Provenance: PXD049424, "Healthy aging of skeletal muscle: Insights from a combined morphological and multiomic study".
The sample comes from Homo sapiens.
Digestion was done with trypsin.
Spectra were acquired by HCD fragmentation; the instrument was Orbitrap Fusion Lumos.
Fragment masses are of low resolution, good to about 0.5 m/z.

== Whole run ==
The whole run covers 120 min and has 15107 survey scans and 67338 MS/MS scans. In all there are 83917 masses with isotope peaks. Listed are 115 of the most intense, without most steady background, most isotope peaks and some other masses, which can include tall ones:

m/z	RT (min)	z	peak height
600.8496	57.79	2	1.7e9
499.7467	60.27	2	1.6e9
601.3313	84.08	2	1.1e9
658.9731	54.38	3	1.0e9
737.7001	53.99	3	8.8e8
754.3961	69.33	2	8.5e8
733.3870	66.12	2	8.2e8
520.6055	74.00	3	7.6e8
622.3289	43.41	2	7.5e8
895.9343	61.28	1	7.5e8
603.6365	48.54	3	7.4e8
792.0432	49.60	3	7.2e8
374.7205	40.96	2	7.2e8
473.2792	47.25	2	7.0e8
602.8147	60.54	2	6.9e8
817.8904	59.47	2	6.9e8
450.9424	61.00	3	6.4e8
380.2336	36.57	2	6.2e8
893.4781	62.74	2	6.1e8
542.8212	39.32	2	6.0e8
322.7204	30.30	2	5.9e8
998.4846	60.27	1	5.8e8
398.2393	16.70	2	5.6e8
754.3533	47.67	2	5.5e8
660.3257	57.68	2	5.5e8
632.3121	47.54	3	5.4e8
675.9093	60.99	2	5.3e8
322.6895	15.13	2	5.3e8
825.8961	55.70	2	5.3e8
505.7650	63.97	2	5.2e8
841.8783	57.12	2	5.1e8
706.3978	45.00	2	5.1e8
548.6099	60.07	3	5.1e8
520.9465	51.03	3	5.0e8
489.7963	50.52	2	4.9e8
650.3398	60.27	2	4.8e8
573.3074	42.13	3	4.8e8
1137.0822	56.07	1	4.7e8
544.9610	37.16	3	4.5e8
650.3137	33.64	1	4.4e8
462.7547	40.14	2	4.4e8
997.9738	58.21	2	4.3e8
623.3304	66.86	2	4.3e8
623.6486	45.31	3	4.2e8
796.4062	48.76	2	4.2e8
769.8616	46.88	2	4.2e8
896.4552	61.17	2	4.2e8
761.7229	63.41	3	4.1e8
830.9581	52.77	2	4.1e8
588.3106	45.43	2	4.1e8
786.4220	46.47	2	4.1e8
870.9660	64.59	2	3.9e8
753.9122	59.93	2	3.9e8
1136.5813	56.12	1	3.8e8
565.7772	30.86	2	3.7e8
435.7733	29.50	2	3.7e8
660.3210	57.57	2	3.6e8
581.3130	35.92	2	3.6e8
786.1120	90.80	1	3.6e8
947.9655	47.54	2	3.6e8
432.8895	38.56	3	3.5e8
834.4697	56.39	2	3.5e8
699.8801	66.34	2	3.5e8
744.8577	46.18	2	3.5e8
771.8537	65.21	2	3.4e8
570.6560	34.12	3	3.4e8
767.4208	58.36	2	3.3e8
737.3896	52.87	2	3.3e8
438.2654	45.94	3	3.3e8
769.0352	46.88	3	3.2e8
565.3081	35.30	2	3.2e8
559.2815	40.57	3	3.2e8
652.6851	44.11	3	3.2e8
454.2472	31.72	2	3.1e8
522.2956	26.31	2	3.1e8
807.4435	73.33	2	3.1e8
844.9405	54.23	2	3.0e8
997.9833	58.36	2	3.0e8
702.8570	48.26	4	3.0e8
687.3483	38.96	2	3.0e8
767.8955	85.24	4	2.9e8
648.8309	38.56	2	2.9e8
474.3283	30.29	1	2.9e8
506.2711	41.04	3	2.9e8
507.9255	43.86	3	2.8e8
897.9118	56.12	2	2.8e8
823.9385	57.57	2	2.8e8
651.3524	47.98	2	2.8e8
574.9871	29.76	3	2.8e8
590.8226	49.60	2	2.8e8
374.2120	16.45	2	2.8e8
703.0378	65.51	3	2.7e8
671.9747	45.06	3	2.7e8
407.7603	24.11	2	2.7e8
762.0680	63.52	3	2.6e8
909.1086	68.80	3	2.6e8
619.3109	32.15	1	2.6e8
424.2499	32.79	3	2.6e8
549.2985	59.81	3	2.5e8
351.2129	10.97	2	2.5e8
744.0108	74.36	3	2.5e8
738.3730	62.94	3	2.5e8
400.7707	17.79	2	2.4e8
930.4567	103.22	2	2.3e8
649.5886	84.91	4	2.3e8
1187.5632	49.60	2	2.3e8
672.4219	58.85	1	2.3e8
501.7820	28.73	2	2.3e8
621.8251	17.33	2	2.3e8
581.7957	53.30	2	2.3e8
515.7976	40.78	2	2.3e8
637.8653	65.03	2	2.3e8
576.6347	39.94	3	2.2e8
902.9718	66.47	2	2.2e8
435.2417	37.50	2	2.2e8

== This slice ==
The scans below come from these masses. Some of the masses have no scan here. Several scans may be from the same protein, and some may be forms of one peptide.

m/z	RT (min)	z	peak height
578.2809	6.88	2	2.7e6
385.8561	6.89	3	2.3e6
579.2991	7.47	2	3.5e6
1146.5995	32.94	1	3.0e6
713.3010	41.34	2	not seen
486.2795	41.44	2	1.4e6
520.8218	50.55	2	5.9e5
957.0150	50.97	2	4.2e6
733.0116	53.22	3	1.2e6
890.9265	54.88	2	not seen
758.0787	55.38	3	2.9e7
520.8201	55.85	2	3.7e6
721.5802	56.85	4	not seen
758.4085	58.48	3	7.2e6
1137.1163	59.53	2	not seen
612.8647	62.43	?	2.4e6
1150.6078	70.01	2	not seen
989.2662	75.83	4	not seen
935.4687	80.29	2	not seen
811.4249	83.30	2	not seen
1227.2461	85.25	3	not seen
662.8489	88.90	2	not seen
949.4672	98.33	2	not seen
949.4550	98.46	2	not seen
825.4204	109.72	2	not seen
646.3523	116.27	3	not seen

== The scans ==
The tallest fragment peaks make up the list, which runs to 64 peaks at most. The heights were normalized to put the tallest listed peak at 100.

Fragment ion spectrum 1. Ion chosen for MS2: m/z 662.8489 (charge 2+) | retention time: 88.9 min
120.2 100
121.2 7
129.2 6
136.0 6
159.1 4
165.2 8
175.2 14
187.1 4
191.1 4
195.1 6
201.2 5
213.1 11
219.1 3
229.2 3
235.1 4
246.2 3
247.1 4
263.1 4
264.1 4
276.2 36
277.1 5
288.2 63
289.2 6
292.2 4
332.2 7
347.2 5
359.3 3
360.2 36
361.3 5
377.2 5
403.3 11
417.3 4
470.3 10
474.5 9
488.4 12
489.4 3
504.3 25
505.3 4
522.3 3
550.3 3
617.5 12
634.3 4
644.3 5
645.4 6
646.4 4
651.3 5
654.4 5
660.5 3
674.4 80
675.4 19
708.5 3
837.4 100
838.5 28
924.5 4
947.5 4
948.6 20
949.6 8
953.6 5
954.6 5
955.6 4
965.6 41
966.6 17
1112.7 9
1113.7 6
Candidate peptides:
1) [+27.9949]-IAFQYGITDLR: probable
Source protein: Myosin-binding protein C, slow-type (MYBPC1, Q00872) (or a close relative)
Peak identities: 120.2: immonium F | 136.0: immonium Y | 175.2: y1+ | 195.1: b2-H2O+ | 213.1: b2+ | 288.2: y2+ | 332.2: a3+ | 360.2: b3+ | 361.3: b3+ M+1 | 403.3: y3+ | 470.3: b4-H2O+ | 474.5: y8-H2O++ | 488.4: b4+ | 489.4: b4+ M+1 | 504.3: y4+ | 505.3: y4+ M+1 | 617.5: y5+ | 634.3: b5-NH3+ | 651.3: b5+ | 674.4: y6+ | 675.4: y6+ M+1 | 708.5: b6+ | 837.4: y7+ | 838.5: y7+ M+1 | 947.5: y8-H2O+ | 948.6: y8-NH3+ | 949.6: y8-NH3+ M+1 | 965.6: y8+ | 966.6: y8+ M+1 | 1112.7: y9+ | 1113.7: y9+ M+1

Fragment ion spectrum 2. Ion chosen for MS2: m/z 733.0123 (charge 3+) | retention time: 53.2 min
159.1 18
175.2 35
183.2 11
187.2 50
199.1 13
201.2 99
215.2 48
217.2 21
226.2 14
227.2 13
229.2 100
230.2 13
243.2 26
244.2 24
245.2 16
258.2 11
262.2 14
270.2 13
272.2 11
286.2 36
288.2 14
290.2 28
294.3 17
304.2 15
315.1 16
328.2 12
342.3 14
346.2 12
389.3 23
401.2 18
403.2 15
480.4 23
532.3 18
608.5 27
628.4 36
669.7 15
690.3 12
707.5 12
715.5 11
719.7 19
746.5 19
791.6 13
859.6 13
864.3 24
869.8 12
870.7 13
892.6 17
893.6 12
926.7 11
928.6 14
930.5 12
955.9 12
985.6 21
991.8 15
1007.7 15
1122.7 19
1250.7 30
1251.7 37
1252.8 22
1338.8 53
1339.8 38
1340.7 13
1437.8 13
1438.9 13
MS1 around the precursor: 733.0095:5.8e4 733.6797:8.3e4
Candidate peptides:
1) VELEC[+57.0215]EVSEDDANVKWFK: confident
Source protein: Myosin-binding protein C, slow-type (MYBPC1, Q00872)
Peak identities: 159.1: immonium W | 201.2: a2+ | 229.2: b2+ | 294.3: y2+ | 342.3: b3+ | 480.4: y3+ | 608.5: y4+ | 707.5: y5+ | 719.7: y12++ | 859.6: b15++ or b7+ | 864.3: y14++ | 892.6: y7+ | 893.6: y7+ M+1 | 928.6: y15++ | 1007.7: y8+ | 1122.7: y9+ | 1251.7: y10+ | 1252.8: y10+ M+1 | 1338.8: y11+ | 1339.8: y11+ M+1 | 1437.8: y12+ | 1438.9: y12+ M+1

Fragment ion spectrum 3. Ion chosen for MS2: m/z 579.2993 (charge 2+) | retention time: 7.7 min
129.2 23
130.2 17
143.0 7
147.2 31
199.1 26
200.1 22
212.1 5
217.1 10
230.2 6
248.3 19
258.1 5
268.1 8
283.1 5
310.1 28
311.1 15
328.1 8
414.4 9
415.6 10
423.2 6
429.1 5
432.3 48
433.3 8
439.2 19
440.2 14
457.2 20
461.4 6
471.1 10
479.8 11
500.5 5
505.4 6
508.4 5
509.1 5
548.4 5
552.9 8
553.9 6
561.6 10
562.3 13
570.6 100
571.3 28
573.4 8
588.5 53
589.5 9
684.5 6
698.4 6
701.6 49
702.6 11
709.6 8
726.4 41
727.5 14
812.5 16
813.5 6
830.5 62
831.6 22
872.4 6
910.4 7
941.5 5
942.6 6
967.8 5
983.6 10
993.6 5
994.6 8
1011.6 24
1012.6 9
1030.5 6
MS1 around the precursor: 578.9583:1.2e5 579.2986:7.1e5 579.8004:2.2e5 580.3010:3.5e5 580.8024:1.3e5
Candidate peptides:
1) [+27.9949]-NGQEIRPSTK: likely
Source protein: Myosin-binding protein C, slow-type (MYBPC1, Q00872), if the peptide is right
Peak identities: 129.2: y1-H2O+ | 143.0: b1+ | 147.2: y1+ | 200.1: b2+ | 230.2: y2-H2O+ | 248.3: y2+ | 310.1: b3-H2O+ | 328.1: b3+ | 432.3: y4+ | 433.3: y4+ M+1 | 439.2: b4-H2O+ | 457.2: b4+ | 479.8: y8++ | 508.4: y9++ | 570.6: parent-H2O++ | 588.5: y5+ | 589.5: y5+ M+1 | 684.5: y6-NH3+ | 698.4: a6+ | 701.6: y6+ | 702.6: y6+ M+1 | 726.4: b6+ | 727.5: b6+ M+1 | 812.5: y7-H2O+ | 830.5: y7+ | 831.6: y7+ M+1 | 910.4: b8+ | 941.5: y8-NH3+ | 993.6: b9-H2O+ | 994.6: b9-NH3+ | 1011.6: b9+ | 1012.6: b9+ M+1

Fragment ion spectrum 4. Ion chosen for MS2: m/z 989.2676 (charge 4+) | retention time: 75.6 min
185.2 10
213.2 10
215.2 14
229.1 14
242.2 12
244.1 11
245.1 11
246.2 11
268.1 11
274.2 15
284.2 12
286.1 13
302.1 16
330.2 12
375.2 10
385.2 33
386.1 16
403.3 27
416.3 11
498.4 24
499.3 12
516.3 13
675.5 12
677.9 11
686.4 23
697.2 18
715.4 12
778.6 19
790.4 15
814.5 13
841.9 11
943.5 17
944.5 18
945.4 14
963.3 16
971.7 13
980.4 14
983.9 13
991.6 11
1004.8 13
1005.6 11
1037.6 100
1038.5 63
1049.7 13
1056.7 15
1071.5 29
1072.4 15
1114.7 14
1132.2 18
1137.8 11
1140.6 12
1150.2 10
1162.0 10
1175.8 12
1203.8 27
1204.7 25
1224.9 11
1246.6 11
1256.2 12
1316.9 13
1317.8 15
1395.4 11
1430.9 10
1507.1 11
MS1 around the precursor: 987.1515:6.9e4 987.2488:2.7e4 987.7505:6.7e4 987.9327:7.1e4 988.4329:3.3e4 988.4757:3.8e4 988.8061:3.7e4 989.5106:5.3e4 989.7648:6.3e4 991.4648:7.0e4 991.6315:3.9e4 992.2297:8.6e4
Candidate peptides:
1) DWTLVETPPGEEQAKQNANSQLSILFIEKPQGGTVK at M+1: likely
2) DWTLVETPPGEEQAKQNAN[+0.9840]SQLSILFIEKPQGGTVK: unlikely
Source protein: Myosin-binding protein C, slow-type (MYBPC1, Q00872), if the peptide is right
Peak identities for the leading candidate: 229.1: y2-NH3+ | 246.2: y2+ | 274.2: a2+ | 284.2: b2-H2O+ | 302.1: b2+ | 330.2: y3-NH3+ | 375.2: a3+ | 385.2: b3-H2O+ | 403.3: b3+ | 516.3: b4+ | 686.4: y7+ | 814.5: y8+ | 943.5: y9+ | 980.4: y18++ | 1004.8: y28+++ | 1056.7: y10+ | 1203.8: y11+ | 1204.7: y11+ M+1 | 1316.9: y12+

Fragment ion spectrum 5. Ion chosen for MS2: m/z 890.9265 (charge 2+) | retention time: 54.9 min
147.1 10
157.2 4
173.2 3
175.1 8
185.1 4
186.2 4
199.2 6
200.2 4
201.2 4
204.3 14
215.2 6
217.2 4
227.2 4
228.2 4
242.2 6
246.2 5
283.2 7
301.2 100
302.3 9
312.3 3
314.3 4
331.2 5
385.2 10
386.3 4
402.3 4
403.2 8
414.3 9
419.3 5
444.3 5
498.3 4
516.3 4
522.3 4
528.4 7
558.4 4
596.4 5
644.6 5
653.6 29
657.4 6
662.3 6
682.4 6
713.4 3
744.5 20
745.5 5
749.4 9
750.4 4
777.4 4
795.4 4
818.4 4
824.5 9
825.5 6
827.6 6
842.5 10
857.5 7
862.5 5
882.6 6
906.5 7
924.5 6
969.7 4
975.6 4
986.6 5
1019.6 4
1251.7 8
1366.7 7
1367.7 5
Candidate peptides:
1) EIC[+57.0215]LKC[+47.9847]EISENIPGK: probable
Source protein: Myosin-binding protein C, slow-type (MYBPC1, Q00872)
Peak identities: 147.1: y1+ | 204.3: y2+ | 215.2: a2+ | 283.2: y3-H2O+ | 301.2: y3+ | 385.2: b3-H2O+ | 403.2: b3+ | 414.3: y4+ | 498.3: b4-H2O+ | 516.3: b4+ | 528.4: y5+ | 657.4: y6+ | 744.5: y7+ | 745.5: y7+ M+1 | 777.4: b6-H2O+ | 795.4: b6+ | 857.5: y8+ | 906.5: b7-H2O+ | 924.5: b7+ | 986.6: y9+ | 1019.6: b8-H2O+ | 1367.7: b11+

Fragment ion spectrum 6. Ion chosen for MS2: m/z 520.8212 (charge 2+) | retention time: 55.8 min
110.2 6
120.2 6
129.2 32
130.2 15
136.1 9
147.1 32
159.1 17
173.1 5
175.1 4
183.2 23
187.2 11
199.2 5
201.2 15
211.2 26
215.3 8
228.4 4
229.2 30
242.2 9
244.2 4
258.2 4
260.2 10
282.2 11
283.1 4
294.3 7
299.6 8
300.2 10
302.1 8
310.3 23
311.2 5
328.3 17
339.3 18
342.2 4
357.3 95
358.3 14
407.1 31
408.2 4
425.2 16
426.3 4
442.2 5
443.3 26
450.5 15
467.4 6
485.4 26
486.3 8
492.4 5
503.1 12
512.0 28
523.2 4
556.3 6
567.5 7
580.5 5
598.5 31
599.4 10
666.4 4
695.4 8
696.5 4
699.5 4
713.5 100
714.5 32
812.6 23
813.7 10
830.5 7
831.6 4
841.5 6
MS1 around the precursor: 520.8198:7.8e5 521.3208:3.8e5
Candidate peptides:
1) [+27.9949]-LSVDLKPLK: probable
Source protein: Myosin-binding protein C, slow-type (MYBPC1, Q00872)
Peak identities: 129.2: y1-H2O+ | 147.1: y1+ | 201.2: a2+ | 211.2: b2-H2O+ | 229.2: b2+ | 242.2: y2-H2O+ | 260.2: y2+ | 300.2: a3+ | 310.3: b3-H2O+ | 328.3: b3+ | 339.3: y3-H2O+ | 357.3: y3+ | 358.3: y3+ M+1 | 407.1: y7++ | 425.2: b4-H2O+ | 426.3: b4-H2O+ M+1 | 443.3: b4+ | 450.5: y8++ | 467.4: y4-H2O+ | 485.4: y4+ | 486.3: y4+ M+1 | 512.0: parent-H2O++ | 556.3: b5+ | 580.5: y5-H2O+ | 598.5: y5+ | 599.4: y5+ M+1 | 666.4: b6-H2O+ | 713.5: y6+ | 714.5: y6+ M+1 | 812.6: y7+ | 813.7: y7+ M+1

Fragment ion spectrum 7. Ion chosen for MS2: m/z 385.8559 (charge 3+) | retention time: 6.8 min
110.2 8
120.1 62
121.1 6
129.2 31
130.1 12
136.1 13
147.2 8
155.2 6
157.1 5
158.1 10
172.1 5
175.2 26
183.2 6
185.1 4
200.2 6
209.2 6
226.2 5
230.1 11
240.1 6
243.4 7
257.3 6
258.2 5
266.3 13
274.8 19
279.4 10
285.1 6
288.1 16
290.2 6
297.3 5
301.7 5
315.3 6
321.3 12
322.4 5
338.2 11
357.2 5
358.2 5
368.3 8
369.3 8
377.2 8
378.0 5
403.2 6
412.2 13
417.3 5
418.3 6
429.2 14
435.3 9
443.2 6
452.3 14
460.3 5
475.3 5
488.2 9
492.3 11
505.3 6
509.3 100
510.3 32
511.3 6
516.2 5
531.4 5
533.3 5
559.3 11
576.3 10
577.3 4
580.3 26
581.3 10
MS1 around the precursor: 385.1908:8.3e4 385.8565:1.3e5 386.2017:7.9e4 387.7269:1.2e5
Candidate peptides:
1) AKDNFAGNYR: confident
Source protein: Myosin-binding protein C, slow-type (MYBPC1, Q00872)
Peak identities: 120.1: immonium F | 136.1: immonium Y | 157.1: y1-H2O+ | 158.1: y1-NH3+ or b3++ | 175.2: y1+ | 183.2: b2-NH3+ | 200.2: b2+ | 338.2: y2+ | 429.2: b4+ | 452.3: y3+ | 492.3: y4-NH3+ | 509.3: y4+ | 510.3: y4+ M+1 | 576.3: b5+ | 577.3: b5+ M+1 | 580.3: y5+ | 581.3: y5+ M+1

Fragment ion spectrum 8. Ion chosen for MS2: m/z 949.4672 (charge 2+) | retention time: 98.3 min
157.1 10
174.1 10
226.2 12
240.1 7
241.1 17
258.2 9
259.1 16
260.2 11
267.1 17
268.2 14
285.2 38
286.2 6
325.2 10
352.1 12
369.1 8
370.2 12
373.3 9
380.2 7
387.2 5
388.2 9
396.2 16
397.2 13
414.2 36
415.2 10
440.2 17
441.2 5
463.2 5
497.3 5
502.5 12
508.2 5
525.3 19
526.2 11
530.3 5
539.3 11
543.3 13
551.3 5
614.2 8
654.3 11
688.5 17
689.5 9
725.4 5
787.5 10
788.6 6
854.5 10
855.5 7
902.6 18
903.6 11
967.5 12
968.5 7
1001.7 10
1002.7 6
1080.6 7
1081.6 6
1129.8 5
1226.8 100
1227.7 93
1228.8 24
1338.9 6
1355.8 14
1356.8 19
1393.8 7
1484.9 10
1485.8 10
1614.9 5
Candidate peptides:
1) [+27.9949]-QQEEEPQVDVWELLK: likely
Source protein: Myosin-binding protein C, slow-type (MYBPC1, Q00872), if the peptide is right
Peak identities: 157.1: b1+ | 267.1: b2-H2O+ | 285.2: b2+ | 373.3: y3+ | 396.2: b3-H2O+ | 414.2: b3+ | 415.2: b3+ M+1 | 502.5: y4+ | 525.3: b4-H2O+ | 543.3: b4+ | 614.2: y10++ | 654.3: b5-H2O+ | 688.5: y5+ | 689.5: y5+ M+1 | 787.5: y6+ | 788.6: y6+ M+1 | 902.6: y7+ | 903.6: y7+ M+1 | 1001.7: y8+ | 1002.7: y8+ M+1 | 1129.8: y9+ | 1226.8: y10+ | 1227.7: y10+ M+1 | 1338.9: y11-NH3+ | 1355.8: y11+ | 1484.9: y12+ | 1485.8: y12+ M+1

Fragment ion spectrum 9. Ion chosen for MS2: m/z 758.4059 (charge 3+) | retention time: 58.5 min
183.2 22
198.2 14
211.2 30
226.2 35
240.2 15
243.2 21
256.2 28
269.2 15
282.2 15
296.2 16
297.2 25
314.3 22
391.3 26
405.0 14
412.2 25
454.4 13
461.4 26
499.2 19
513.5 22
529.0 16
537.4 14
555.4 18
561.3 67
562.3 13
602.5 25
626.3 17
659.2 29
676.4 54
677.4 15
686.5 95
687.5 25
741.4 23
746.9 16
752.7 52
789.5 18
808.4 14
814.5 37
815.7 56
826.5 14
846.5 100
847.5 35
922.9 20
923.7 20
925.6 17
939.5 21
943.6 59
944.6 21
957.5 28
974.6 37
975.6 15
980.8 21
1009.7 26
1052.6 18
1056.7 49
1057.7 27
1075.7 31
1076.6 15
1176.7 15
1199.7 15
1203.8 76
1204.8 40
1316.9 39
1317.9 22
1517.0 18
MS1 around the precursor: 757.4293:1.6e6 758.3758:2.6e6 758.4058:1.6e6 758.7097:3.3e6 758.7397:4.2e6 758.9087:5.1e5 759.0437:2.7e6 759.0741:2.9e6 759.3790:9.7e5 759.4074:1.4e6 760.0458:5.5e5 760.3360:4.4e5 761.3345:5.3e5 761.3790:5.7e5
Candidate peptides:
1) QNAN[+0.9840]SQLSILFIEKPQGGTVK: probable
Source protein: Myosin-binding protein C, slow-type (MYBPC1, Q00872)
Peak identities: 226.2: b2-NH3+ | 243.2: b2+ | 296.2: b3-H2O+ | 297.2: b3-NH3+ | 314.3: b3+ | 412.2: b4-NH3+ | 461.4: y5+ | 499.2: b5-NH3+ | 529.0: y10++ | 602.5: y11++ | 626.3: b6-H2O+ | 659.2: y12++ | 686.5: y7+ | 687.5: y7+ M+1 | 752.7: parent-H2O+++ | 814.5: y8+ | 815.7: y15++ | 826.5: b8-H2O+ | 925.6: y9-H2O+ | 939.5: b9-H2O+ | 943.6: y9+ | 944.6: y9+ M+1 | 957.5: b9+ | 980.8: y18++ | 1052.6: b10-H2O+ | 1056.7: y10+ | 1057.7: y10+ M+1 | 1199.7: b11-H2O+ | 1203.8: y11+ | 1204.8: y11+ M+1 | 1316.9: y12+ | 1317.9: y12+ M+1 | 1517.0: y14+

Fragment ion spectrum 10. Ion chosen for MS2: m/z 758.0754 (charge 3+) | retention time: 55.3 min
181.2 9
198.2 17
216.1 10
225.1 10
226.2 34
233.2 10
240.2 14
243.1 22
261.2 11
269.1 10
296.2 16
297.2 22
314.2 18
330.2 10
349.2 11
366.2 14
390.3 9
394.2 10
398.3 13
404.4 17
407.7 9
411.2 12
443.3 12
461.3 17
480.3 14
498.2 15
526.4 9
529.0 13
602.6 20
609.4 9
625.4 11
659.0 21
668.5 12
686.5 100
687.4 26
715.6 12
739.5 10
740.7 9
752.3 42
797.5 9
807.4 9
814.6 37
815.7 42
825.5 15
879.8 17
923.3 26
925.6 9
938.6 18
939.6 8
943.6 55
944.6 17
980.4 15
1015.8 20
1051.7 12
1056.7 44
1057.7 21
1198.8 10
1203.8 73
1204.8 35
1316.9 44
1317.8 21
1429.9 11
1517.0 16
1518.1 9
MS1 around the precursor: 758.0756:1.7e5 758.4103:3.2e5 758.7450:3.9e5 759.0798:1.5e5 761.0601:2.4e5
Against scan 9, this peptide measures about 0.99 Da lighter. The peaks in common include that scan's y10++, y11+, y11++, y12+, y12++, y14+, y15++ and y18++.
Candidate peptides:
1) QNANSQLSILFIEKPQGGTVK: probable
Source protein: Myosin-binding protein C, slow-type (MYBPC1, Q00872)
Peak identities: 225.1: b2-H2O+ | 226.2: b2-NH3+ | 243.1: b2+ | 296.2: b3-H2O+ | 297.2: b3-NH3+ | 314.2: b3+ | 330.2: y3-NH3+ | 404.4: y4+ | 411.2: b4-NH3+ | 461.3: y5+ | 498.2: b5-NH3+ | 526.4: b10-H2O++ | 529.0: y10++ | 602.6: y11++ | 625.4: b6-H2O+ | 659.0: y12++ | 668.5: y7-H2O+ | 686.5: y7+ | 687.4: y7+ M+1 | 715.6: y13++ or y20+++ | 739.5: b7-NH3+ | 752.3: parent-H2O+++ | 797.5: y8-NH3+ | 814.6: y8+ | 815.7: y15++ | 825.5: b8-H2O+ | 879.8: y16++ | 923.3: y17++ | 925.6: y9-H2O+ | 938.6: b9-H2O+ | 939.6: b9-H2O+ M+1 | 943.6: y9+ | 944.6: y9+ M+1 | 980.4: y18++ | 1015.8: y19++ | 1051.7: b10-H2O+ | 1056.7: y10+ | 1057.7: y10+ M+1 | 1203.8: y11+ | 1204.8: y11+ M+1 | 1316.9: y12+ | 1317.8: y12+ M+1 | 1429.9: y13+ | 1517.0: y14+ | 1518.1: y14+ M+1

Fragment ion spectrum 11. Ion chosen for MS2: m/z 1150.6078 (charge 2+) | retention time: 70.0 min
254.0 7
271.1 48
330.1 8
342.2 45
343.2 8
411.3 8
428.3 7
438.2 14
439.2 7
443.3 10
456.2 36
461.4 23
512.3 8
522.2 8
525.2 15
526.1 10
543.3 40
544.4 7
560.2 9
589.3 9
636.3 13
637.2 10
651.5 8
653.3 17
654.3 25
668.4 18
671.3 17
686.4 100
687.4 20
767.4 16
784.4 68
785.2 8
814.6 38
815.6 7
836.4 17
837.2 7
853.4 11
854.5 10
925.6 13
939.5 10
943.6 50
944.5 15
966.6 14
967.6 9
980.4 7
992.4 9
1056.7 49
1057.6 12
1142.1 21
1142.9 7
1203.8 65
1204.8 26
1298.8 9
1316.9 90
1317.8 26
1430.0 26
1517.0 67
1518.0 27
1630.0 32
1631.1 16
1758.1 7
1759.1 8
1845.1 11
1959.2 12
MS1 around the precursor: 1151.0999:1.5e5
Relative to scan 10, this peptide measures about 28.00 Da heavier. The peaks in common include that scan's y8+, y9+, y10+, y11+, y12+, y13+, y14+ and y18++. Shifted by that mass: scan 10's b2+ to 271.1, b3+ to 342.2.
Candidate peptides:
1) [+27.9949]-QNANSQLSILFIEKPQGGTVK: probable
Source protein: Myosin-binding protein C, slow-type (MYBPC1, Q00872)
Peak identities: 254.0: b2-NH3+ | 271.1: b2+ | 330.1: y3-NH3+ | 342.2: b3+ | 428.3: a4+ | 438.2: b4-H2O+ | 443.3: y5-H2O+ | 456.2: b4+ | 461.4: y5+ | 525.2: b5-H2O+ | 543.3: b5+ | 544.4: b5+ M+1 | 589.3: y6+ | 653.3: b6-H2O+ | 654.3: b6-NH3+ | 668.4: y7-H2O+ | 671.3: b6+ | 686.4: y7+ | 687.4: y7+ M+1 | 767.4: b7-NH3+ | 784.4: b7+ | 785.2: b7+ M+1 | 814.6: y8+ | 853.4: b8-H2O+ | 925.6: y9-H2O+ | 943.6: y9+ | 944.5: y9+ M+1 | 966.6: b9-H2O+ | 980.4: y18++ | 1056.7: y10+ | 1057.6: y10+ M+1 | 1203.8: y11+ | 1204.8: y11+ M+1 | 1298.8: y12-H2O+ | 1316.9: y12+ | 1317.8: y12+ M+1 | 1430.0: y13+ | 1517.0: y14+ | 1518.0: y14+ M+1 | 1630.0: y15+ | 1631.1: y15+ M+1 | 1758.1: y16+ | 1759.1: y16+ M+1 | 1845.1: y17+ | 1959.2: y18+

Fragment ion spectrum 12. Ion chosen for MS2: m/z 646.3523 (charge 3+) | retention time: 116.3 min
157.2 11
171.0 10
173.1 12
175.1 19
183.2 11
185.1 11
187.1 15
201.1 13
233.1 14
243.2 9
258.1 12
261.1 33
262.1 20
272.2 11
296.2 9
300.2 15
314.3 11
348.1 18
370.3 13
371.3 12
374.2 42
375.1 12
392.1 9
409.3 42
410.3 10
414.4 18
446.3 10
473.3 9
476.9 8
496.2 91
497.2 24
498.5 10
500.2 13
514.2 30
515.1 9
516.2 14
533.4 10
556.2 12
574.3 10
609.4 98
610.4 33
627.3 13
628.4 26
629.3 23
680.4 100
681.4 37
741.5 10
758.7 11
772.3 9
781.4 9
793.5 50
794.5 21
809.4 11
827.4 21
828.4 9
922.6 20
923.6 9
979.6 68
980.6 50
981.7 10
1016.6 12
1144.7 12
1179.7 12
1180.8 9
Candidate peptides:
1) MELLSALSLGELALSFSR: confident
Source protein: Trimeric intracellular cation channel type A (TMEM38A, Q9H6F2)
Peak identities: 157.2: y1-H2O+ | 175.1: y1+ | 233.1: a2+ | 243.2: b2-H2O+ | 261.1: b2+ | 374.2: b3+ | 375.1: b3+ M+1 | 409.3: y3+ | 410.3: y3+ M+1 | 496.2: y4+ | 497.2: y4+ M+1 | 574.3: b5+ | 609.4: y5+ | 610.4: y5+ M+1 | 627.3: b6-H2O+ | 680.4: y6+ | 681.4: y6+ M+1 | 793.5: y7+ | 794.5: y7+ M+1 | 827.4: b8-H2O+ | 828.4: b8-H2O+ M+1 | 922.6: y8+ | 923.6: y8+ M+1 | 979.6: y9+ | 980.6: y9+ M+1 | 1144.7: b11+ | 1179.7: y11+ | 1180.8: y11+ M+1

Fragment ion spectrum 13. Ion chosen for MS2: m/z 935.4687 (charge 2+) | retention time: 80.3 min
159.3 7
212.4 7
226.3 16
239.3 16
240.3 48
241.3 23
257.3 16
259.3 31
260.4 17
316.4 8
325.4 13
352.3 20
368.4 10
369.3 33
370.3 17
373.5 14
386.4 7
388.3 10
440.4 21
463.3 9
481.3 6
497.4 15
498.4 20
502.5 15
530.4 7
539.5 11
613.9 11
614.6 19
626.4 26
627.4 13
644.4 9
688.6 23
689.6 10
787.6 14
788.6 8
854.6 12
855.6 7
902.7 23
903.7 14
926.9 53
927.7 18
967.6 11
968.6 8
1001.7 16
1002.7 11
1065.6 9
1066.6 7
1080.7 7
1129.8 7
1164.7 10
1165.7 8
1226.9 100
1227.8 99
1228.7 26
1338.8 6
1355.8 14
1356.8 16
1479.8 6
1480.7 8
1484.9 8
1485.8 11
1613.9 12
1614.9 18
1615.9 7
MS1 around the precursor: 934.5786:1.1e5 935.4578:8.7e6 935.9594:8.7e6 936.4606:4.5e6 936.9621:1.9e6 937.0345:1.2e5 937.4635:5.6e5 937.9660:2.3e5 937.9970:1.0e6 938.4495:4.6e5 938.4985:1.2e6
Candidate peptides:
1) QQEEEPQVDVWELLK: confident
Source protein: Myosin-binding protein C, slow-type (MYBPC1, Q00872)
Peak identities: 159.3: immonium W | 239.3: b2-H2O+ | 240.3: b2-NH3+ | 257.3: b2+ | 260.4: y2+ | 368.4: b3-H2O+ | 369.3: b3-NH3+ | 373.5: y3+ | 386.4: b3+ | 497.4: b4-H2O+ | 498.4: b4-NH3+ | 502.5: y4+ | 613.9: y10++ | 626.4: b5-H2O+ | 644.4: b5+ | 688.6: y5+ | 689.6: y5+ M+1 | 787.6: y6+ | 788.6: y6+ M+1 | 902.7: y7+ | 903.7: y7+ M+1 | 926.9: parent-H2O++ | 968.6: b8+ | 1001.7: y8+ | 1002.7: y8+ M+1 | 1065.6: b9-H2O+ | 1129.8: y9+ | 1164.7: b10-H2O+ | 1226.9: y10+ | 1338.8: y11-NH3+ | 1355.8: y11+ | 1479.8: b12-H2O+ | 1480.7: b12-NH3+ | 1484.9: y12+ | 1613.9: y13+

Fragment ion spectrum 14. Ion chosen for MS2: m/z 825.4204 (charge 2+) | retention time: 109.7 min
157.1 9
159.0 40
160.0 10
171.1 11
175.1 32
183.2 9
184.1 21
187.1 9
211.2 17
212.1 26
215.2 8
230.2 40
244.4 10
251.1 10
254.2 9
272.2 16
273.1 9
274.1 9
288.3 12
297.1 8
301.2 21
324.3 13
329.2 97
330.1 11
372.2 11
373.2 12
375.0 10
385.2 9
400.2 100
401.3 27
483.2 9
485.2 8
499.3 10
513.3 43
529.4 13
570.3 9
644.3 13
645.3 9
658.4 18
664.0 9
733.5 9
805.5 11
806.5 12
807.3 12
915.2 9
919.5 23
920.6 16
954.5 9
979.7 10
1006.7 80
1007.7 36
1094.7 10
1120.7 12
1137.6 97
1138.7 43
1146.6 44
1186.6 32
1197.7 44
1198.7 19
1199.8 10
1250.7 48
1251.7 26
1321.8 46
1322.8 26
Candidate peptides:
1) [+27.9949]-GSGVALMSNFEQLLR: probable
Source protein: Trimeric intracellular cation channel type A (TMEM38A, Q9H6F2)
Peak identities: 157.1: y1-H2O+ | 175.1: y1+ | 212.1: b3-H2O+ | 230.2: b3+ | 288.3: y2+ | 301.2: a4+ | 329.2: b4+ | 372.2: a5+ | 400.2: b5+ | 485.2: a6+ | 513.3: b6+ | 529.4: y4+ | 644.3: b7+ | 658.4: y5+ | 805.5: y6+ | 919.5: y7+ | 920.6: y7+ M+1 | 1006.7: y8+ | 1007.7: y8+ M+1 | 1137.6: y9+ | 1138.7: y9+ M+1 | 1250.7: y10+ | 1251.7: y10+ M+1 | 1321.8: y11+ | 1322.8: y11+ M+1

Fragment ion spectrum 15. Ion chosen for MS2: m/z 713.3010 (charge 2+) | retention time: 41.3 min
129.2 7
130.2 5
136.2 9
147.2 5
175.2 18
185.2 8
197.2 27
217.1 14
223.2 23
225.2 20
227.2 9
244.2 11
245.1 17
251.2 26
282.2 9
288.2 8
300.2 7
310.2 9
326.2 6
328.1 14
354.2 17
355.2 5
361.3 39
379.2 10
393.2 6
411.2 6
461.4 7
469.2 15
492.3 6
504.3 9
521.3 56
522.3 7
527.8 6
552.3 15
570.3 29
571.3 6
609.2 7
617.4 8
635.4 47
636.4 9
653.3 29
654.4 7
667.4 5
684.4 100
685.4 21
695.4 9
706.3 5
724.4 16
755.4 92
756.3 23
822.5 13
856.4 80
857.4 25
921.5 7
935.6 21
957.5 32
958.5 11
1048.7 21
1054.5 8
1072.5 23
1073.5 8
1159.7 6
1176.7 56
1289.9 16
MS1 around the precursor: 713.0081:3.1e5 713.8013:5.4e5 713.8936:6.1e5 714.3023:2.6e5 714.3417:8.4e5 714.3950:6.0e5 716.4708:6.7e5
Candidate peptides:
1) [-17.0265]-QLEDTTAYC[+57.0215]GER: confident
Source protein: Myosin-binding protein C, slow-type (MYBPC1, Q00872)
Peak identities: 136.2: immonium Y | 175.2: y1+ | 197.2: a2+ | 225.2: b2+ | 326.2: a3+ | 354.2: b3+ | 355.2: b3+ M+1 | 361.3: y3+ | 469.2: b4+ | 504.3: y4-NH3+ | 521.3: y4+ | 522.3: y4+ M+1 | 527.8: y9-H2O++ | 552.3: b5-H2O+ | 570.3: b5+ | 571.3: b5+ M+1 | 653.3: b6-H2O+ | 667.4: y5-NH3+ | 684.4: y5+ | 685.4: y5+ M+1 | 724.4: b7-H2O+ | 755.4: y6+ | 756.3: y6+ M+1 | 856.4: y7+ | 857.4: y7+ M+1 | 957.5: y8+ | 958.5: y8+ M+1 | 1054.5: y9-H2O+ | 1072.5: y9+ | 1073.5: y9+ M+1

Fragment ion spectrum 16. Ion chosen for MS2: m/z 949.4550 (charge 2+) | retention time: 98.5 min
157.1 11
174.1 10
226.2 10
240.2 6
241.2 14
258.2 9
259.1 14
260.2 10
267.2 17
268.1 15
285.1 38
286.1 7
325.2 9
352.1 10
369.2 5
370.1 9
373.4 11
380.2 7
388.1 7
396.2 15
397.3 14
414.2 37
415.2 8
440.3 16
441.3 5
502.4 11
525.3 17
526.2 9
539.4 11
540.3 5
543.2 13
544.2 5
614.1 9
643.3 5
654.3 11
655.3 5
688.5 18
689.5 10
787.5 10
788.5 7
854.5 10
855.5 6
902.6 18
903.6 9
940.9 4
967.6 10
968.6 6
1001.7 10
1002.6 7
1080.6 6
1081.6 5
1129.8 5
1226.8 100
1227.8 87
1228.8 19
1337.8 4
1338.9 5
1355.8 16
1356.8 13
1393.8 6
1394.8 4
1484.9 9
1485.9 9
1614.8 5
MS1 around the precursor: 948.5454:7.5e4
Relative to scan 13, this peptide measures about 27.97 Da heavier. The peaks in common include scan 13's y6+, y7+, y8+, y9+, y10+, y10++, y11+ and y12+. Shifted by that mass: that scan's b2+ to 285.1, b3+ to 414.2.
Candidate peptides:
1) [+27.9949]-QQEEEPQVDVWELLK: likely
Source protein: Myosin-binding protein C, slow-type (MYBPC1, Q00872), if the peptide is right
Peak identities: 157.1: b1+ | 260.2: y2+ | 267.2: b2-H2O+ | 285.1: b2+ | 373.4: y3+ | 396.2: b3-H2O+ | 414.2: b3+ | 415.2: b3+ M+1 | 502.4: y4+ | 525.3: b4-H2O+ | 543.2: b4+ | 544.2: b4+ M+1 | 614.1: y10++ | 654.3: b5-H2O+ | 688.5: y5+ | 689.5: y5+ M+1 | 787.5: y6+ | 902.6: y7+ | 903.6: y7+ M+1 | 1001.7: y8+ | 1002.6: y8+ M+1 | 1129.8: y9+ | 1226.8: y10+ | 1227.8: y10+ M+1 | 1337.8: y11-H2O+ | 1338.9: y11-NH3+ | 1355.8: y11+ | 1356.8: y11+ M+1 | 1484.9: y12+ | 1485.9: y12+ M+1

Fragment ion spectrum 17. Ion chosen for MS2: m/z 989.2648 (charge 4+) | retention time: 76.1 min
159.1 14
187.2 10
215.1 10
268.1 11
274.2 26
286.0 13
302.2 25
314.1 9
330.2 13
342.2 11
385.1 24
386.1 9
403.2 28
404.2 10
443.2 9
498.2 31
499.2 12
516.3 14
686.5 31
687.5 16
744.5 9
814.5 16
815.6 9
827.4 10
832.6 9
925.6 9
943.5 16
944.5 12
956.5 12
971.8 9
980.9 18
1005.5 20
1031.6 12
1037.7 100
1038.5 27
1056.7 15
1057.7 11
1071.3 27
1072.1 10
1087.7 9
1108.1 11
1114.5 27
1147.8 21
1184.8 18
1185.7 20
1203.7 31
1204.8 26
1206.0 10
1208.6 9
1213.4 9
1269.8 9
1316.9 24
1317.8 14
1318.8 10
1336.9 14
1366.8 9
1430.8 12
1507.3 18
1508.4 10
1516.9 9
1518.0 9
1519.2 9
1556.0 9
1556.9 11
Candidate peptides:
1) DWTLVETPPGEEQAKQNANSQLSILFIEKPQGGTVK at M+1: possible
2) DWTLVETPPGEEQAKQNANSQ[+0.9840]LSILFIEKPQGGTVK: unlikely
3) DWTLVETPPGEEQAKQNAN[+0.9840]SQLSILFIEKPQGGTVK: unlikely
4) DWTLVETPPGEEQAKQ[+0.9840]NANSQLSILFIEKPQGGTVK: unlikely
Source protein: Myosin-binding protein C, slow-type (MYBPC1, Q00872), if the peptide is right
Peak identities for the leading candidate: 159.1: immonium W | 274.2: a2+ | 302.2: b2+ | 385.1: b3-H2O+ | 386.1: b3-H2O+ M+1 | 403.2: b3+ | 498.2: b4-H2O+ | 499.2: b4-H2O+ M+1 | 516.3: b4+ | 686.5: y7+ | 687.5: y7+ M+1 | 744.5: b6+ | 814.5: y8+ | 815.6: y8+ M+1 | 827.4: b7-H2O+ | 925.6: y9-H2O+ | 943.5: y9+ | 944.5: y9+ M+1 | 1056.7: y10+ | 1057.7: y10+ M+1 | 1185.7: y11-H2O+ | 1203.7: y11+ | 1204.8: y11+ M+1 | 1316.9: y12+ | 1317.8: y12+ M+1 | 1366.8: b25-H2O++ | 1516.9: y14+ | 1518.0: y14+ M+1

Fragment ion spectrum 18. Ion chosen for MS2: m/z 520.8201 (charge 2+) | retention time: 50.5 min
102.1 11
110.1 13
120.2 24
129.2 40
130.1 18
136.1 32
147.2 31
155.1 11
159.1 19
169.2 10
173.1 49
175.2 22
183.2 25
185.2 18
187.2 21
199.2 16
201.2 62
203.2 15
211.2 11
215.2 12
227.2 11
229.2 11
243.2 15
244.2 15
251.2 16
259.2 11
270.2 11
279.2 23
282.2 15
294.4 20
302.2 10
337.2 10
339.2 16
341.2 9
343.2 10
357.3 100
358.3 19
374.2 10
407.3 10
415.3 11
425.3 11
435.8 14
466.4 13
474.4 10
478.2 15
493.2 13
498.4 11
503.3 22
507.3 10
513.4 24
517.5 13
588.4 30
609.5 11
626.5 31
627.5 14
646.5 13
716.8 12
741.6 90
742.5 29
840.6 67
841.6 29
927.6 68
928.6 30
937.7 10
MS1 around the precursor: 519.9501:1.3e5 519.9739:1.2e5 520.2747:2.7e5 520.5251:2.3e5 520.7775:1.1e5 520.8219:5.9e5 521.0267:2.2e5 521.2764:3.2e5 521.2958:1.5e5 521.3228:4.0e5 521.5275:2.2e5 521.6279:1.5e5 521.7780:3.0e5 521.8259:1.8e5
Candidate peptides:
1) LSVDLK[+27.9949]PLK: probable
Source protein: Myosin-binding protein C, slow-type (MYBPC1, Q00872)
Peak identities: 129.2: y1-H2O+ | 147.2: y1+ | 173.1: a2+ | 183.2: b2-H2O+ | 201.2: b2+ | 243.2: y2-NH3+ | 282.2: b3-H2O+ | 357.3: y3+ | 358.3: y3+ M+1 | 415.3: b4+ | 513.4: y4+ | 609.5: y5-NH3+ | 626.5: y5+ | 627.5: y5+ M+1 | 741.6: y6+ | 742.5: y6+ M+1 | 840.6: y7+ | 841.6: y7+ M+1 | 927.6: y8+ | 928.6: y8+ M+1

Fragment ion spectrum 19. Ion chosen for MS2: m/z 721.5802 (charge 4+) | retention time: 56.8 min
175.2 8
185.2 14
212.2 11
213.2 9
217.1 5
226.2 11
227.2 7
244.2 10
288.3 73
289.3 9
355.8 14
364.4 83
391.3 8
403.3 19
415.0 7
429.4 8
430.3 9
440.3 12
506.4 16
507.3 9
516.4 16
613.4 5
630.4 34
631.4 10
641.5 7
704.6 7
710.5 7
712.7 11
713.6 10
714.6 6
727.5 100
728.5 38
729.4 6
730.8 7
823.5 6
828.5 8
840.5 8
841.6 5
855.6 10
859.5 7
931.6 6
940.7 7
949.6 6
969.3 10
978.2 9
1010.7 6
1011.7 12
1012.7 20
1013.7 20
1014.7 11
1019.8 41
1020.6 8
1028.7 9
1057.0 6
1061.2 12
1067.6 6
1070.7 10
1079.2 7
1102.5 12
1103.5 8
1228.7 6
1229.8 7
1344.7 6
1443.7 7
Candidate peptides:
1) DKFDSC[+57.0215]SFDLEVHESTGTTPNIDIR: confident
Source protein: Myosin-binding protein C, slow-type (MYBPC1, Q00872)
Peak identities: 175.2: y1+ | 226.2: b2-H2O+ | 244.2: b2+ | 288.3: y2+ | 364.4: y6++ | 391.3: b3+ | 403.3: y3+ | 415.0: y7++ | 506.4: b4+ | 516.4: y4+ | 613.4: y5-NH3+ | 630.4: y5+ | 631.4: y5+ M+1 | 710.5: y6-NH3+ | 727.5: y6+ | 728.5: y6+ M+1 | 828.5: y7+ | 840.5: b7+ | 855.6: b14++ | 978.2: b17++ | 1013.7: y18-H2O++ | 1019.8: b18-H2O++ | 1028.7: b18++ | 1070.7: y10-NH3+ or b19-NH3++ | 1079.2: b19++ | 1102.5: b9+ | 1103.5: b9+ M+1 | 1344.7: b11+ | 1443.7: b12+

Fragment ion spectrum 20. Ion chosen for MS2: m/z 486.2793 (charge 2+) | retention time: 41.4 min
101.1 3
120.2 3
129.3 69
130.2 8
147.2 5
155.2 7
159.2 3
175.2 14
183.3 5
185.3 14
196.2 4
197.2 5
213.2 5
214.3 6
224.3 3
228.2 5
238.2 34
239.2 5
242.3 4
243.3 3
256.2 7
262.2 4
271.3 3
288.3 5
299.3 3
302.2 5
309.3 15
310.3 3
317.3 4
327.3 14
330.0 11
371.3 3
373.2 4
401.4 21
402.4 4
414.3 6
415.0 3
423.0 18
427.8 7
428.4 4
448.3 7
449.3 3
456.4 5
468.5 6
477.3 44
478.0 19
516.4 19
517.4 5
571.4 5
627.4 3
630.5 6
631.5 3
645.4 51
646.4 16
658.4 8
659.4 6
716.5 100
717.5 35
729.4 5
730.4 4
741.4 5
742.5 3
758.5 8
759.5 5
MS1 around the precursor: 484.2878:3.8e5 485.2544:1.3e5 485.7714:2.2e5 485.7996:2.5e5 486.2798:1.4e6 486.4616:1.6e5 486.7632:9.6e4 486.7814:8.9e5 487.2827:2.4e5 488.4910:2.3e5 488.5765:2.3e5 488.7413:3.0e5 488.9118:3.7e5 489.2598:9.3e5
Candidate peptides:
1) [+27.9949]-VKAEDLLR: probable
Source protein: Myosin-binding protein C, slow-type (MYBPC1, Q00872)
Peak identities: 175.2: y1+ | 228.2: a2+ | 238.2: b2-H2O+ | 256.2: b2+ | 271.3: y2-NH3+ | 288.3: y2+ | 299.3: a3+ | 309.3: b3-H2O+ | 327.3: b3+ | 401.4: y3+ | 402.4: y3+ M+1 | 423.0: y7++ | 456.4: b4+ | 477.3: parent-H2O++ | 516.4: y4+ | 517.4: y4+ M+1 | 571.4: b5+ | 627.4: y5-H2O+ | 645.4: y5+ | 646.4: y5+ M+1 | 716.5: y6+ | 717.5: y6+ M+1

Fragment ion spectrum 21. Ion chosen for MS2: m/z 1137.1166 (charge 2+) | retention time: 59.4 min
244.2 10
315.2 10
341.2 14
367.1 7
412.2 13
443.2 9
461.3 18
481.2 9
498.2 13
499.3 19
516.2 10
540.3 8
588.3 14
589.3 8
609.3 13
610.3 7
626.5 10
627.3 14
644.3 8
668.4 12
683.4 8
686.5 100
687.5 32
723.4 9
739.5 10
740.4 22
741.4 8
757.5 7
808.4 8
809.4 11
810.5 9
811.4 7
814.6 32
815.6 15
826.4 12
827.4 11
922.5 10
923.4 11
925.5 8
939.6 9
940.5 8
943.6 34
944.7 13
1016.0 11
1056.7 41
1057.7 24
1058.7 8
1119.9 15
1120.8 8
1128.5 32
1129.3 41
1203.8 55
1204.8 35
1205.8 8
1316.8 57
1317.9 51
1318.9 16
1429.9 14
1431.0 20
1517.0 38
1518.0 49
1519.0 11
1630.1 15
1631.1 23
Same neutral mass as scan 9, at another charge. A modification may sit on another residue here, which would move the fragments between the two sites. The peaks in common include that scan's y5+, y7+, y8+, y9+, y10+, y11+, y12+ and y14+.
Candidate peptides:
1) QN[+0.9840]ANSQLSILFIEKPQGGTVK: possible
2) Q[+0.9840]NANSQLSILFIEKPQGGTVK: possible
Source protein: Myosin-binding protein C, slow-type (MYBPC1, Q00872)
Peak identities for the leading candidate: 244.2: b2+ | 315.2: b3+ | 412.2: b4-NH3+ | 443.2: y5-H2O+ | 461.3: y5+ | 498.2: b5-H2O+ | 499.3: b5-NH3+ | 516.2: b5+ | 626.5: b6-H2O+ | 627.3: b6-NH3+ | 644.3: b6+ | 668.4: y7-H2O+ | 686.5: y7+ | 687.5: y7+ M+1 | 739.5: b7-H2O+ | 740.4: b7-NH3+ | 741.4: b7-NH3+ M+1 | 757.5: b7+ | 814.6: y8+ | 826.4: b8-H2O+ | 923.4: y17++ | 925.5: y9-H2O+ | 939.6: b9-H2O+ | 943.6: y9+ | 944.7: y9+ M+1 | 1056.7: y10+ | 1057.7: y10+ M+1 | 1128.5: parent-H2O++ | 1203.8: y11+ | 1204.8: y11+ M+1 | 1316.8: y12+ | 1317.9: y12+ M+1 | 1429.9: y13+ | 1517.0: y14+ | 1630.1: y15+

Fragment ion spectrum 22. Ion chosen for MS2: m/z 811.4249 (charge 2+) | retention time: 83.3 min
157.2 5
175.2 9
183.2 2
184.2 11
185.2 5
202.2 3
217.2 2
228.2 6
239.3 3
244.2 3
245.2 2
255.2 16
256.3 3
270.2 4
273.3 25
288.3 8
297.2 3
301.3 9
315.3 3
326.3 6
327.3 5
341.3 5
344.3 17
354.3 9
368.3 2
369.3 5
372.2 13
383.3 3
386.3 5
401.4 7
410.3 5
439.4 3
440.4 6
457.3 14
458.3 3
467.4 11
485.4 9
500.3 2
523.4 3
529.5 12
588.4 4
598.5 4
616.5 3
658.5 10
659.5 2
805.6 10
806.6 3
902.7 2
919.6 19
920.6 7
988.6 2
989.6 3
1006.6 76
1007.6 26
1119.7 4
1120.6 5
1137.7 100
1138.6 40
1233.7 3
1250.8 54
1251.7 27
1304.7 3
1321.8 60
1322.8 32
Against scan 14, this peptide measures about 27.99 Da lighter. Shared peaks include scan 14's y4+, y5+, y6+, y7+, y8+, y9+, y10+ and y11+. Moved by the same mass: scan 14's b3+ to 202.2, b4+ to 301.3, b5+ to 372.2, b6+ to 485.4, b7+ to 616.5.
Candidate peptides:
1) GSGVALMSNFEQLLR: confident
Source protein: Trimeric intracellular cation channel type A (TMEM38A, Q9H6F2)
Peak identities: 157.2: y1-H2O+ | 175.2: y1+ | 184.2: b3-H2O+ | 202.2: b3+ | 270.2: y2-H2O+ | 273.3: a4+ | 288.3: y2+ | 301.3: b4+ | 344.3: a5+ | 354.3: b5-H2O+ | 372.2: b5+ | 383.3: y3-H2O+ | 401.4: y3+ | 457.3: a6+ | 467.4: b6-H2O+ | 485.4: b6+ | 529.5: y4+ | 588.4: a7+ | 598.5: b7-H2O+ | 616.5: b7+ | 658.5: y5+ | 659.5: y5+ M+1 | 805.6: y6+ | 806.6: y6+ M+1 | 902.7: y7-NH3+ | 919.6: y7+ | 920.6: y7+ M+1 | 988.6: y8-H2O+ | 989.6: y8-NH3+ | 1006.6: y8+ | 1007.6: y8+ M+1 | 1119.7: y9-H2O+ | 1120.6: y9-NH3+ | 1137.7: y9+ | 1138.6: y9+ M+1 | 1233.7: y10-NH3+ | 1250.8: y10+ | 1251.7: y10+ M+1 | 1304.7: y11-NH3+ | 1321.8: y11+ | 1322.8: y11+ M+1

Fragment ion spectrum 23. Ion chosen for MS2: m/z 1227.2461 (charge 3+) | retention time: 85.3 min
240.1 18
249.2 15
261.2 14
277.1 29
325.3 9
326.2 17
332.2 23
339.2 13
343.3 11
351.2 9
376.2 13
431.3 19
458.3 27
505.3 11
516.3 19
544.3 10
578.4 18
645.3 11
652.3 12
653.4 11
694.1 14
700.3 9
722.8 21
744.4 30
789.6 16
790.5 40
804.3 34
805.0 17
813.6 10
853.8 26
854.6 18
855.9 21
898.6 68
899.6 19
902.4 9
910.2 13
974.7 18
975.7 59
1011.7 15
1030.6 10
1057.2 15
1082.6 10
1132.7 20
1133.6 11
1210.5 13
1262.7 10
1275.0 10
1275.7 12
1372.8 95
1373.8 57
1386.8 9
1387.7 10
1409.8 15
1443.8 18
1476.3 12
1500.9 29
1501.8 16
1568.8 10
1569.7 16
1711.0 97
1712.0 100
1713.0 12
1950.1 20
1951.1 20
Candidate peptides: not identified

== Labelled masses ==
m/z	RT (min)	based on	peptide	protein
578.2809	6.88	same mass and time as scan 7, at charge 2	AKDNFAGNYR	MYBPC1
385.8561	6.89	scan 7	AKDNFAGNYR	MYBPC1
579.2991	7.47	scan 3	[+27.9949]-NGQEIRPSTK (uncertain)	MYBPC1, if the peptide is right
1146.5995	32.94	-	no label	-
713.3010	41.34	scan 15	[-17.0265]-QLEDTTAYC[+57.0215]GER	MYBPC1
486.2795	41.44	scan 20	[+27.9949]-VKAEDLLR	MYBPC1
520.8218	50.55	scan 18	LSVDLK[+27.9949]PLK	MYBPC1
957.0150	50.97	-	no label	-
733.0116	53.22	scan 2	VELEC[+57.0215]EVSEDDANVKWFK	MYBPC1
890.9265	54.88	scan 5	EIC[+57.0215]LKC[+47.9847]EISENIPGK	MYBPC1
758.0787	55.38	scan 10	QNANSQLSILFIEKPQGGTVK	MYBPC1
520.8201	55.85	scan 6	[+27.9949]-LSVDLKPLK	MYBPC1
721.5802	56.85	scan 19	DKFDSC[+57.0215]SFDLEVHESTGTTPNIDIR	MYBPC1
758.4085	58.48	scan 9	QNAN[+0.9840]SQLSILFIEKPQGGTVK	MYBPC1
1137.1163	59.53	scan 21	QN[+0.9840]ANSQLSILFIEKPQGGTVK (site uncertain)	MYBPC1
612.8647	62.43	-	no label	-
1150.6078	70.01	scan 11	[+27.9949]-QNANSQLSILFIEKPQGGTVK	MYBPC1
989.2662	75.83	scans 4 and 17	DWTLVETPPGEEQAKQNANSQLSILFIEKPQGGTVK at M+1 (uncertain)	MYBPC1, if the peptide is right
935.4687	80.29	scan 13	QQEEEPQVDVWELLK	MYBPC1
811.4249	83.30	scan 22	GSGVALMSNFEQLLR	TMEM38A
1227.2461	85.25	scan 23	no label	-
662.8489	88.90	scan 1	[+27.9949]-IAFQYGITDLR	MYBPC1 (or a close relative)
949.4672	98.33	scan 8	[+27.9949]-QQEEEPQVDVWELLK (uncertain)	MYBPC1, if the peptide is right
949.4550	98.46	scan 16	[+27.9949]-QQEEEPQVDVWELLK (uncertain)	MYBPC1, if the peptide is right
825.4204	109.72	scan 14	[+27.9949]-GSGVALMSNFEQLLR	TMEM38A
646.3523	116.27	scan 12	MELLSALSLGELALSFSR	TMEM38A

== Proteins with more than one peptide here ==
- Scans 1, 2, 5, 6, 7, 9, 10, 11, 13, 15, 18, 19, 20 and 21: 10 peptides of Myosin-binding protein C, slow-type (MYBPC1, Q00872). These scans cover residues 50-70, 81-88, 132-141, 148-172, 201-215, 225-235, 347-376, 426-434 and 449-463 of its 1141 residues. 1 of the peptides could also come from a close relative. Scans 3, 4, 8, 16 and 17 may belong here too.
- Scans 12, 14 and 22: 2 peptides of Trimeric intracellular cation channel type A (TMEM38A, Q9H6F2). These scans cover residues 1-18 and 156-170 of its 299 residues.